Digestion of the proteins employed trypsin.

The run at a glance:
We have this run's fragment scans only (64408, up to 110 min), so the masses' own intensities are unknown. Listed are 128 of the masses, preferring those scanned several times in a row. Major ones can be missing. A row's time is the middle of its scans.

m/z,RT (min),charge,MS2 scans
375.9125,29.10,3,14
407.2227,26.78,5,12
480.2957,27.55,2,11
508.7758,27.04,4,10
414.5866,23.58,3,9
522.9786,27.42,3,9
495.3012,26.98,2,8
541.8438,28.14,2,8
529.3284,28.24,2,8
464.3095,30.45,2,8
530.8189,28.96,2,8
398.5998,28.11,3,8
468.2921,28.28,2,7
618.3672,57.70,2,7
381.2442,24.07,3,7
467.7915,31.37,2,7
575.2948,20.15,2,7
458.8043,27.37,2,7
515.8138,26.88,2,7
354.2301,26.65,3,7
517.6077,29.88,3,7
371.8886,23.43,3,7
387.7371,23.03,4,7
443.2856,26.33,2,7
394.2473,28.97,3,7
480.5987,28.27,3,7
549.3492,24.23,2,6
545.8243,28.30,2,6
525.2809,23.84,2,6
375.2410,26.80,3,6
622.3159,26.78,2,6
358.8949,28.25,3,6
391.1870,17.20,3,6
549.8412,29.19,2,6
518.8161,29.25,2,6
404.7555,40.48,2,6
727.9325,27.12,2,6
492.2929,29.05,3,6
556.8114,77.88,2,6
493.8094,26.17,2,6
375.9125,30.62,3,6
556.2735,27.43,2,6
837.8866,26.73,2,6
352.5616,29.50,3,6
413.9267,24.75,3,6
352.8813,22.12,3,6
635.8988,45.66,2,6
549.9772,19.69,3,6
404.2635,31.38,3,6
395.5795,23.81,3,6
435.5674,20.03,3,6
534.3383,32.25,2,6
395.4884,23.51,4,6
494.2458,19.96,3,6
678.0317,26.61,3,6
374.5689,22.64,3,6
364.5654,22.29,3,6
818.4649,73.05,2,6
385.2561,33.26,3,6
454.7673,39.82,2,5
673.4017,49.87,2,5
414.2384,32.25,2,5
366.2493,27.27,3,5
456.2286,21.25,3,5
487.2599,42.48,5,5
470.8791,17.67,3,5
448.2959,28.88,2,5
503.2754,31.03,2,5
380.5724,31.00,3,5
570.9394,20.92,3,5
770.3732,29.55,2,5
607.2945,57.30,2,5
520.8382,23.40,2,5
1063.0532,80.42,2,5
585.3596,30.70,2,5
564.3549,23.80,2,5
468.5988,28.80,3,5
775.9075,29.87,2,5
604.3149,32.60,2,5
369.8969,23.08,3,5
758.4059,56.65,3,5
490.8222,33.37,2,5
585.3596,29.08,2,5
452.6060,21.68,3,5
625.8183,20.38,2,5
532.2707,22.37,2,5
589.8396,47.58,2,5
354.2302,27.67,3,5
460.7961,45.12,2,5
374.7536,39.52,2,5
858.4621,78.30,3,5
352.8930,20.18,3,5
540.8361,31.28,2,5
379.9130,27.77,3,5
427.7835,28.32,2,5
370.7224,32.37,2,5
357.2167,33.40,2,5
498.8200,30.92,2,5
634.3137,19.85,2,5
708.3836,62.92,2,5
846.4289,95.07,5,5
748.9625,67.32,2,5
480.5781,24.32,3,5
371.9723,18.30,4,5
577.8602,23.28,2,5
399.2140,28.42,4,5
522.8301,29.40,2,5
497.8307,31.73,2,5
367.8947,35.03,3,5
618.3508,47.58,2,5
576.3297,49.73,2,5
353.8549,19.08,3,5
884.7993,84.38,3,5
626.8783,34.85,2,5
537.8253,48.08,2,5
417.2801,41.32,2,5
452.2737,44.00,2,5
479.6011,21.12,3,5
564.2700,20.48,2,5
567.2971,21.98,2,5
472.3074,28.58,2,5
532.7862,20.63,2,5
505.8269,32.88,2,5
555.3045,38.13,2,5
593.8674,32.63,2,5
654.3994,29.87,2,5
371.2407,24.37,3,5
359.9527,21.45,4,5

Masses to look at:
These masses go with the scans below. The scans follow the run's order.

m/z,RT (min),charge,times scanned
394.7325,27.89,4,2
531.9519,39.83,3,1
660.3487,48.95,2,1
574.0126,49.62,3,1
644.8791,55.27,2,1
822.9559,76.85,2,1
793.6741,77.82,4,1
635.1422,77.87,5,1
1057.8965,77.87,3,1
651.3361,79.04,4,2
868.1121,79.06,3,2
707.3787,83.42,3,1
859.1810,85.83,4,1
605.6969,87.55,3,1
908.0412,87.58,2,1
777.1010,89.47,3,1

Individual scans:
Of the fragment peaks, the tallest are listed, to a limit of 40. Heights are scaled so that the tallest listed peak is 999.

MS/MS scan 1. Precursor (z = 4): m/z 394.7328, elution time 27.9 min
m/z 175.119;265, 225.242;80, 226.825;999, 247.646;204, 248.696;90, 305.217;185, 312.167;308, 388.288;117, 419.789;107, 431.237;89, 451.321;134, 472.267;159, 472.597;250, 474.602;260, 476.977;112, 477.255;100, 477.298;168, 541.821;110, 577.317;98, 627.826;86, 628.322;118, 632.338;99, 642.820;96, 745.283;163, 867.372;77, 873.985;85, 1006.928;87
Candidate: (tmtpro)-TK(tmtpro)DEYRR, moderate
Matched peaks: 175.12 = y1 +R; 247.65 = y3(2+) +YR; 312.17 = y4(2+) +E; 419.79 = b2(2+) +(tmtpro)-TK(tmtpro); 477.30 = b3(2+) +D; 541.82 = b4(2+) +E; 477.26 = y3-NH3; 577.32 = y6-NH3(2+); 305.22 = tag ion

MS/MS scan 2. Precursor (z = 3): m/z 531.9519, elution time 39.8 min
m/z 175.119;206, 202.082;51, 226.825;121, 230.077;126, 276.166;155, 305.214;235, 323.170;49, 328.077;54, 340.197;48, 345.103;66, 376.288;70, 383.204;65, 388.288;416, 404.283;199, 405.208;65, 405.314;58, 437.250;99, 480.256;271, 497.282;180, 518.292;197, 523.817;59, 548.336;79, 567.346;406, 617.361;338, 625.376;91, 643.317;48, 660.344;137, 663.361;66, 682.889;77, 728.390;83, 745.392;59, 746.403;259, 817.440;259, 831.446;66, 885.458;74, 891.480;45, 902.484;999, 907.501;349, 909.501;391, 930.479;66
Candidate: NDDK(tmtpro)AEVIETR, very high
Matched peaks: 175.12 = y1 +R; 276.17 = y2 +T; 405.21 = y3 +E; 518.29 = y4 +I; 617.36 = y5 +V; 746.40 = y6 +E; 817.44 = y7 +A; 625.38 = y8(2+) +K(tmtpro); 682.89 = y9(2+) +D; 230.08 = b2 +ND; 345.10 = b3 +D; 728.39 = y6-H2O; 328.08 = b3-NH3; 202.08 = a2; 663.36 = internal-DDK(tmtpro); 305.21 = tag ion

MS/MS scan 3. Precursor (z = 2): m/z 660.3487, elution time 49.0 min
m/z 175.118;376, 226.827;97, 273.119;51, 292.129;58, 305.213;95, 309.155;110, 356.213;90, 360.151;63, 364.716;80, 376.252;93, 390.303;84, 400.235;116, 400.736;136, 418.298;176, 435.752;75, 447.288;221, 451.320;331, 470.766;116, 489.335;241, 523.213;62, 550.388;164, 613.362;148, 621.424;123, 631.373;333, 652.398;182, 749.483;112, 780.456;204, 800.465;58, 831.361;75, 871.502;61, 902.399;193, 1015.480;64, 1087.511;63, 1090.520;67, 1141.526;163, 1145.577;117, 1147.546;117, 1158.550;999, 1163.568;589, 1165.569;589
Candidate: (tmtpro)-LAYQYSDR, very high
Matched peaks: 175.12 = y1 +R; 831.36 = y6; 902.40 = y7 +A; 418.30 = b1 +(tmtpro)-L; 489.34 = b2 +A; 652.40 = b3 +Y; 780.46 = b4 +Q; 1145.58 = b7 +YSD; 273.12 = y2-NH3; 360.15 = y3-NH3; 523.21 = y4-NH3; 390.30 = a1; 305.21 = tag ion

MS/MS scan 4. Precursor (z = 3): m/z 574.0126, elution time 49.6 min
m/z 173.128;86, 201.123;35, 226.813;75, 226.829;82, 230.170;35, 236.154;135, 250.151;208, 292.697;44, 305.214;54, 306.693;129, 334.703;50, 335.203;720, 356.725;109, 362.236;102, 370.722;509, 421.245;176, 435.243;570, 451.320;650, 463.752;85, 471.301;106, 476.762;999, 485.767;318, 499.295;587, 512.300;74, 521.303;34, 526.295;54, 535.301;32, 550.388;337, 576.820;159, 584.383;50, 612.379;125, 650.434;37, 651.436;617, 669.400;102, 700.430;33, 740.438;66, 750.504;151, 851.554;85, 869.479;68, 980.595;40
Candidate: (tmtpro)-GHLGAETVTVK(tmtpro), very high
Matched peaks: 451.32 = y1 +K(tmtpro); 550.39 = y2 +V; 651.44 = y3 +T; 750.50 = y4 +V; 851.55 = y5 +T; 980.60 = y6 +E; 362.24 = b1 +(tmtpro)-G; 499.30 = b2 +H; 250.15 = b2(2+); 612.38 = b3 +L; 306.69 = b3(2+); 669.40 = b4 +G; 335.20 = b4(2+); 740.44 = b5 +A; 370.72 = b5(2+); 869.48 = b6 +E; 435.24 = b6(2+); 485.77 = b7(2+) +T; 535.30 = b8(2+) +V; 476.76 = b7-H2O(2+); 526.30 = b8-H2O(2+); 576.82 = b9-H2O(2+); 471.30 = a2; 584.38 = a3; 173.13 = internal-TV-CO; 201.12 = internal-TV; 305.21 = tag ion

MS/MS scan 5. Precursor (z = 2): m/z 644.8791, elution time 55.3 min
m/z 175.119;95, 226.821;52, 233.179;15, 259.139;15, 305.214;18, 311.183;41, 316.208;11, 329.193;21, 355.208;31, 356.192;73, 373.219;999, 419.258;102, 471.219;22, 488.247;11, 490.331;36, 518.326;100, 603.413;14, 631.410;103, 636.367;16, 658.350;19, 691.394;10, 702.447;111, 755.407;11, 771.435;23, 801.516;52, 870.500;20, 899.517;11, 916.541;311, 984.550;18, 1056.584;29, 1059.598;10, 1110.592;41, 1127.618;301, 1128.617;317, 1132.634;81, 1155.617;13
Candidate: (tmtpro)-NVLAVDPTR, very high
Matched peaks: 175.12 = y1 +R; 373.22 = y3 +PT; 488.25 = y4 +D; 658.35 = y6 +AV; 771.44 = y7 +L; 870.50 = y8 +V; 419.26 = b1 +(tmtpro)-N; 518.33 = b2 +V; 631.41 = b3 +L; 702.45 = b4 +A; 801.52 = b5 +V; 916.54 = b6 +D; 259.14 = y2-NH3; 355.21 = y3-H2O; 356.19 = y3-NH3; 471.22 = y4-NH3; 899.52 = b6-NH3; 490.33 = a2; 603.41 = a3; 636.37 = prec-NH3(2+); 305.21 = tag ion

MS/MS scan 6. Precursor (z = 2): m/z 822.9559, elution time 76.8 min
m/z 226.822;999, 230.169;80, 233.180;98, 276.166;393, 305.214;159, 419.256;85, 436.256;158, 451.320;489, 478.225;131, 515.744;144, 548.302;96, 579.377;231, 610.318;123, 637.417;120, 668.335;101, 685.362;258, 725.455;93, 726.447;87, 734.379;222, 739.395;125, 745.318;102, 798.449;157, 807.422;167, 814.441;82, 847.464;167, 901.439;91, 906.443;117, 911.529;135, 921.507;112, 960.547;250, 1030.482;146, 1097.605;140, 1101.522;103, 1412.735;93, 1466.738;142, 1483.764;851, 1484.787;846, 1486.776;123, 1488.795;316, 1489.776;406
Candidate: (tmtpro)-NEWILPGNLER, very high
Matched peaks: 685.36 = y6; 798.45 = y7 +L; 911.53 = y8 +I; 1097.61 = y9 +W; 419.26 = b1 +(tmtpro)-N; 548.30 = b2 +E; 734.38 = b3 +W; 847.46 = b4 +I; 960.55 = b5 +L; 668.34 = y6-NH3; 814.44 = prec-NH3(2+); 305.21 = tag ion

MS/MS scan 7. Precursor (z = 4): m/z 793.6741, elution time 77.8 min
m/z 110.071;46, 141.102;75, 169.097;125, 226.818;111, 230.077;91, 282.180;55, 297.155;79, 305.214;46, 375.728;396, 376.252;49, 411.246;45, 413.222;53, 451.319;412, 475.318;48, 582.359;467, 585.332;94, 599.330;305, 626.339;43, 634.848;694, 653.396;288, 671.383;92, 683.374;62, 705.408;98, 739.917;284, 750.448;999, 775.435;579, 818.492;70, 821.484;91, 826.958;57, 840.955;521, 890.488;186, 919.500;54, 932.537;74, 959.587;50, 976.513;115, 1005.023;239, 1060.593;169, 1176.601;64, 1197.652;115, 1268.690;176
Candidate: (tmtpro)-AVTELNQHAPLAMVGDGINDAPAMK(tmtpro), very high
Matched peaks: 451.32 = y1 +K(tmtpro); 582.36 = y2 +M; 653.40 = y3 +A; 750.45 = y4 +P; 375.73 = y4(2+); 821.48 = y5 +A; 411.25 = y5(2+); 376.25 = b1 +(tmtpro)-A; 475.32 = b2 +V; 705.41 = b4 +TE; 818.49 = b5 +L; 932.54 = b6 +N; 1060.59 = b7 +Q; 1197.65 = b8 +H; 599.33 = b8(2+); 1268.69 = b9 +A; 634.85 = b9(2+); 683.37 = b10(2+) +P; 739.92 = b11(2+) +L; 775.44 = b12(2+) +A; 840.96 = b13(2+) +M; 890.49 = b14(2+) +V; 976.51 = b16(2+) +GD; 1005.02 = b17(2+) +G; 626.34 = b9-NH3(2+); 141.10 = internal-AP-CO; 169.10 = internal-AP; 230.08 = internal-ND; 282.18 = internal-APL; 413.22 = internal-PLAM; 110.07 = immonium H; 305.21 = tag ion

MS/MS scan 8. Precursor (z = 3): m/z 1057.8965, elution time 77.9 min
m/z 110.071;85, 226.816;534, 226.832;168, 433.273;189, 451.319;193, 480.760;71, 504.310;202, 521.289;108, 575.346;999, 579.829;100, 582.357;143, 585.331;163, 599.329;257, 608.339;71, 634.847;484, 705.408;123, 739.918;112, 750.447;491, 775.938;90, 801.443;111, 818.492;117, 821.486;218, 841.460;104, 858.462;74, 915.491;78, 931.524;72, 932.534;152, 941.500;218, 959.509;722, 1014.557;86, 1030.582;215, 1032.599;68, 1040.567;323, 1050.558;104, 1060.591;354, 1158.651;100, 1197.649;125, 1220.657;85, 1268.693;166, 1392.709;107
Same neutral mass as scan 7, at another charge and at about the same time. The peaks in common include scan 7's b8(2+), b9, b9(2+), b11(2+), y1, y2, y4 and y5.
Candidate: (tmtpro)-AVTELNQHAPLAMVGDGINDAPAMK(tmtpro), very high
Matched peaks: 451.32 = y1 +K(tmtpro); 582.36 = y2 +M; 750.45 = y4 +PA; 821.49 = y5 +A; 1050.56 = y7 +ND; 1220.66 = y9 +GI; 1392.71 = y11 +GD; 705.41 = b4; 818.49 = b5 +L; 932.53 = b6 +N; 1060.59 = b7 +Q; 1197.65 = b8 +H; 599.33 = b8(2+); 1268.69 = b9 +A; 634.85 = b9(2+); 739.92 = b11(2+) +PL; 1032.60 = a7; 110.07 = immonium H

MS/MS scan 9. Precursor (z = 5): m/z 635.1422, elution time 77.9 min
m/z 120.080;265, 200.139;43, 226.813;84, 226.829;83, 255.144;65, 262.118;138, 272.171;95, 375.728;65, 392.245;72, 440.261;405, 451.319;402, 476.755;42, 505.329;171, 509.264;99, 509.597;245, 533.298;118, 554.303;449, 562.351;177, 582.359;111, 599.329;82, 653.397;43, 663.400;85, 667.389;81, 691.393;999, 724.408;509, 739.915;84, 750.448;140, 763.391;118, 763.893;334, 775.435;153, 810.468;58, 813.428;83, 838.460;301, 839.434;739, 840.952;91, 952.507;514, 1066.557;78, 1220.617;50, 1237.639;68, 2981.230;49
The same neutral mass as scan 8, in a different charge state and at about the same time. Recurring here: that scan's b8(2+), b11(2+), y1, y2 and y4.
Candidate: (tmtpro)-AVTELNQHAPLAMVGDGINDAPAMK(tmtpro), high
Matched peaks: 451.32 = y1 +K(tmtpro); 582.36 = y2 +M; 653.40 = y3 +A; 750.45 = y4 +P; 375.73 = y4(2+); 952.51 = y16(2+); 599.33 = b8(2+); 739.92 = b11(2+) +APL; 775.44 = b12(2+) +A; 840.95 = b13(2+) +M

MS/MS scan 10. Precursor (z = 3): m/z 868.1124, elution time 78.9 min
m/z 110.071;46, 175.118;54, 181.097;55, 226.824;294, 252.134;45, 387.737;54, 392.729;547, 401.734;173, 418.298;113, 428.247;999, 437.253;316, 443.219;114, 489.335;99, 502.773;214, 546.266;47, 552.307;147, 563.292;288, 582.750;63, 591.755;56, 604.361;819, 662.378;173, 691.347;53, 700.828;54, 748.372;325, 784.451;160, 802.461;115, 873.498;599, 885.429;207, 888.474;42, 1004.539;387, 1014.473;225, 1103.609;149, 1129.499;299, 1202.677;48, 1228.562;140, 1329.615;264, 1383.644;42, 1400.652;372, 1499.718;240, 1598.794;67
Candidate: (tmtpro)-LADPTAMVVATVDEHGQPYQR, very high
Matched peaks: 175.12 = y1 +R; 563.29 = y4 +PYQ; 691.35 = y5 +Q; 748.37 = y6 +G; 885.43 = y7 +H; 443.22 = y7(2+); 1014.47 = y8 +E; 1129.50 = y9 +D; 1228.56 = y10 +V; 1329.62 = y11 +T; 1400.65 = y12 +A; 700.83 = y12(2+); 1499.72 = y13 +V; 1598.79 = y14 +V; 418.30 = b1 +(tmtpro)-L; 489.34 = b2 +A; 604.36 = b3 +D; 802.46 = b5 +PT; 873.50 = b6 +A; 1004.54 = b7 +M; 1103.61 = b8 +V; 1202.68 = b9 +V; 546.27 = y4-NH3; 784.45 = b5-H2O; 110.07 = immonium H

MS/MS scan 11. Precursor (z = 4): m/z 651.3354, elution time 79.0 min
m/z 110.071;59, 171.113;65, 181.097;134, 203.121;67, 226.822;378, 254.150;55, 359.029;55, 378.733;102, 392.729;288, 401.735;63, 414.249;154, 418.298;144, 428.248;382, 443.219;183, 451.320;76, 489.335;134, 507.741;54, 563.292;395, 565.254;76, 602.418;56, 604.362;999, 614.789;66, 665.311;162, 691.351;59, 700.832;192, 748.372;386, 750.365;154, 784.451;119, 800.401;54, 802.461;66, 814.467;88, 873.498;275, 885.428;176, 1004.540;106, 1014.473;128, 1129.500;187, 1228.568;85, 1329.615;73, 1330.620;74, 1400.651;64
Same neutral mass as scan 10, in a different charge state and at about the same time. The peaks in common include scan 10's y7, y7(2+), y8, y9, y10, y11, y12 and y12(2+).
Candidate: (tmtpro)-LADPTAMVVATVDEHGQPYQR, very high
Matched peaks: 563.29 = y4; 691.35 = y5 +Q; 748.37 = y6 +G; 885.43 = y7 +H; 443.22 = y7(2+); 1014.47 = y8 +E; 507.74 = y8(2+); 1129.50 = y9 +D; 565.25 = y9(2+); 1228.57 = y10 +V; 614.79 = y10(2+); 1329.62 = y11 +T; 665.31 = y11(2+); 1400.65 = y12 +A; 700.83 = y12(2+); 750.37 = y13(2+) +V; 418.30 = b1 +(tmtpro)-L; 489.34 = b2 +A; 604.36 = b3 +D; 802.46 = b5 +PT; 873.50 = b6 +A; 1004.54 = b7 +M; 784.45 = b5-H2O; 171.11 = internal-VA; 110.07 = immonium H; 1330.62 = y11+i

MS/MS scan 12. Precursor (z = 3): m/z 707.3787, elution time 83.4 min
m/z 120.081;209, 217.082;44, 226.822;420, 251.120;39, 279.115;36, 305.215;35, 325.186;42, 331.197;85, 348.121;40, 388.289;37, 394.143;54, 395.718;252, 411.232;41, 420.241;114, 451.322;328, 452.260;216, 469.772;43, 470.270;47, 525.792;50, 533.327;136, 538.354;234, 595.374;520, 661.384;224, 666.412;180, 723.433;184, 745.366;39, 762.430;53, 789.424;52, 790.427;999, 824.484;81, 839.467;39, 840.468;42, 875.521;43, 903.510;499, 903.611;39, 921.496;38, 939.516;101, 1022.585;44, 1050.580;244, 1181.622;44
Candidate: (tmtpro)-DLQEIFMDTGAGSK(tmtpro), very high
Matched peaks: 451.32 = y1 +K(tmtpro); 538.35 = y2 +S; 595.37 = y3 +G; 666.41 = y4 +A; 723.43 = y5 +G; 824.48 = y6 +T; 939.52 = y7 +D; 420.24 = b1 +(tmtpro)-D; 533.33 = b2 +L; 661.38 = b3 +Q; 790.43 = b4 +E; 903.51 = b5 +I; 1050.58 = b6 +F; 1181.62 = b7 +M; 921.50 = y7-H2O; 762.43 = a4; 875.52 = a5; 1022.59 = a6; 217.08 = internal-DT; 251.12 = internal-FM-CO; 279.12 = internal-FM; 348.12 = internal-MDT; 394.14 = internal-FMD; 120.08 = immonium F; 305.22 = tag ion

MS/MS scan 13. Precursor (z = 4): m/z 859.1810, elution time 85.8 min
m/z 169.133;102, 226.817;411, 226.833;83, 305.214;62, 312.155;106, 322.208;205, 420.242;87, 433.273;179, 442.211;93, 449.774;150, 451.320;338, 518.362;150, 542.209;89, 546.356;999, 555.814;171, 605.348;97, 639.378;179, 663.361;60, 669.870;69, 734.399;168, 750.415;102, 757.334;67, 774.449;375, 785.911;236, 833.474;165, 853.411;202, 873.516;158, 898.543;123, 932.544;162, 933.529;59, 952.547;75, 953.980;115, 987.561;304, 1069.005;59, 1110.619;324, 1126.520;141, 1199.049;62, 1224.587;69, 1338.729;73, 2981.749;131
Candidate: (tmtpro)-AGIPMVNPVDDDGMFTMEVPDYAGK(tmtpro)R, high
Matched peaks: 898.54 = y5; 449.77 = y5(2+); 1110.62 = y7 +PD; 555.81 = y7(2+); 605.35 = y8(2+) +V; 1338.73 = y9 +E; 669.87 = y9(2+); 785.91 = y11(2+) +TM; 433.27 = b2 +(tmtpro)-AG; 546.36 = b3 +I; 774.45 = b5 +PM; 873.52 = b6 +V; 987.56 = b7 +N; 518.36 = a3; 312.16 = internal-PVD; 442.21 = internal-PMVN; 542.21 = internal-PVDDD; 305.21 = tag ion

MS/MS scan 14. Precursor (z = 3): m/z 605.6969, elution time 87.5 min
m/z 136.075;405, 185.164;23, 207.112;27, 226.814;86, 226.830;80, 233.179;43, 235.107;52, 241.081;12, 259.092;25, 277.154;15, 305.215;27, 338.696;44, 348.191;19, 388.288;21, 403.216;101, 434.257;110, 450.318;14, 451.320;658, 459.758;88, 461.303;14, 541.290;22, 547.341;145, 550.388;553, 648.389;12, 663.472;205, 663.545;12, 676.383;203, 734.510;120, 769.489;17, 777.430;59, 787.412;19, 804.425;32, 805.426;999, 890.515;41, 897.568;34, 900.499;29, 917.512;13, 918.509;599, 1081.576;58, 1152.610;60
Candidate: (tmtpro)-EIEEIYALVK(tmtpro), very high
Matched peaks: 451.32 = y1 +K(tmtpro); 550.39 = y2 +V; 663.47 = y3 +L; 734.51 = y4 +A; 897.57 = y5 +Y; 434.26 = b1 +(tmtpro)-E; 547.34 = b2 +I; 676.38 = b3 +E; 805.43 = b4 +E; 918.51 = b5 +I; 1081.58 = b6 +Y; 1152.61 = b7 +A; 787.41 = b4-H2O; 900.50 = b5-H2O; 648.39 = a3; 777.43 = a4; 890.52 = a5; 207.11 = internal-YA-CO; 235.11 = internal-YA; 241.08 = internal-EE-H2O; 259.09 = internal-EE; 277.15 = internal-IY; 348.19 = internal-IYA; 136.08 = immonium Y; 305.22 = tag ion

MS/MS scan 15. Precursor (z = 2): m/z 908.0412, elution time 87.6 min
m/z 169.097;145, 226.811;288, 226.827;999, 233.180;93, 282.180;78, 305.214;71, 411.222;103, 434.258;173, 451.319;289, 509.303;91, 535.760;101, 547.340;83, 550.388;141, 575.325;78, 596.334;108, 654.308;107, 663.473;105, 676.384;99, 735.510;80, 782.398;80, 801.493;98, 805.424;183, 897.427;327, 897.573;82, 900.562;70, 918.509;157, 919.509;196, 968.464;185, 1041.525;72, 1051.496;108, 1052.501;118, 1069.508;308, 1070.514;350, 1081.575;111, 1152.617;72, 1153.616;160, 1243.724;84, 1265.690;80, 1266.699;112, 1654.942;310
The same neutral mass as scan 14, in a different charge state and at about the same time. Recurring here: that scan's b4, b5, b6, b7, y1, y2, y3 and y5.
Candidate: (tmtpro)-EIEEIYALVK(tmtpro), very high
Matched peaks: 451.32 = y1 +K(tmtpro); 550.39 = y2 +V; 663.47 = y3 +L; 897.57 = y5 +YA; 434.26 = b1 +(tmtpro)-E; 547.34 = b2 +I; 676.38 = b3 +E; 805.42 = b4 +E; 918.51 = b5 +I; 1081.58 = b6 +Y; 1152.62 = b7 +A; 1265.69 = b8 +L; 305.21 = tag ion; 1266.70 = b8+i

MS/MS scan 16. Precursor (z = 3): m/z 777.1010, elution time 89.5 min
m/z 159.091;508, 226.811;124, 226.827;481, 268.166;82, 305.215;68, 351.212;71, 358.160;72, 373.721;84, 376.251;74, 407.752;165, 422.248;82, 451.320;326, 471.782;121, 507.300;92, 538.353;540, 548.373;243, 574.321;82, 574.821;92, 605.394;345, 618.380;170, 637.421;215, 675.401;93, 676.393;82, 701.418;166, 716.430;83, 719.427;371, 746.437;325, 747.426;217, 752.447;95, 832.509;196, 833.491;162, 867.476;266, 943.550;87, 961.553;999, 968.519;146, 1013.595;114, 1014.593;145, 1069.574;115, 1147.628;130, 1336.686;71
Candidate: (tmtpro)-ALETLEWLTTN(deam)DVSK(tmtpro), very high
Matched peaks: 451.32 = y1 +K(tmtpro); 538.35 = y2 +S; 637.42 = y3 +V; 752.45 = y4 +D; 867.48 = y5 +N(deam); 968.52 = y6 +T; 1069.57 = y7 +T; 376.25 = b1 +(tmtpro)-A; 618.38 = b3 +LE; 719.43 = b4 +T; 832.51 = b5 +L; 961.55 = b6 +E; 1147.63 = b7 +W; 701.42 = b4-H2O; 943.55 = b6-H2O; 159.09 = immonium W; 305.22 = tag ion

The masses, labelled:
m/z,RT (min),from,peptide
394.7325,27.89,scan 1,(tmtpro)-TK(tmtpro)DEYRR (uncertain)
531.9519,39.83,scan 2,NDDK(tmtpro)AEVIETR
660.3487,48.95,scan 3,(tmtpro)-LAYQYSDR
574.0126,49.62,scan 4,(tmtpro)-GHLGAETVTVK(tmtpro)
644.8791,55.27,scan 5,(tmtpro)-NVLAVDPTR
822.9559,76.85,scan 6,(tmtpro)-NEWILPGNLER
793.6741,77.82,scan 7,(tmtpro)-AVTELNQHAPLAMVGDGINDAPAMK(tmtpro)
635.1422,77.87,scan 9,(tmtpro)-AVTELNQHAPLAMVGDGINDAPAMK(tmtpro)
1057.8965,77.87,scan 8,(tmtpro)-AVTELNQHAPLAMVGDGINDAPAMK(tmtpro)
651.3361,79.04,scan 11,(tmtpro)-LADPTAMVVATVDEHGQPYQR
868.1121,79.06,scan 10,(tmtpro)-LADPTAMVVATVDEHGQPYQR
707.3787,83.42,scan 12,(tmtpro)-DLQEIFMDTGAGSK(tmtpro)
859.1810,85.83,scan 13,(tmtpro)-AGIPMVNPVDDDGMFTMEVPDYAGK(tmtpro)R
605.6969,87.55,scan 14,(tmtpro)-EIEEIYALVK(tmtpro)
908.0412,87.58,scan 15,(tmtpro)-EIEEIYALVK(tmtpro)
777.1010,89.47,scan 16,(tmtpro)-ALETLEWLTTN(deam)DVSK(tmtpro)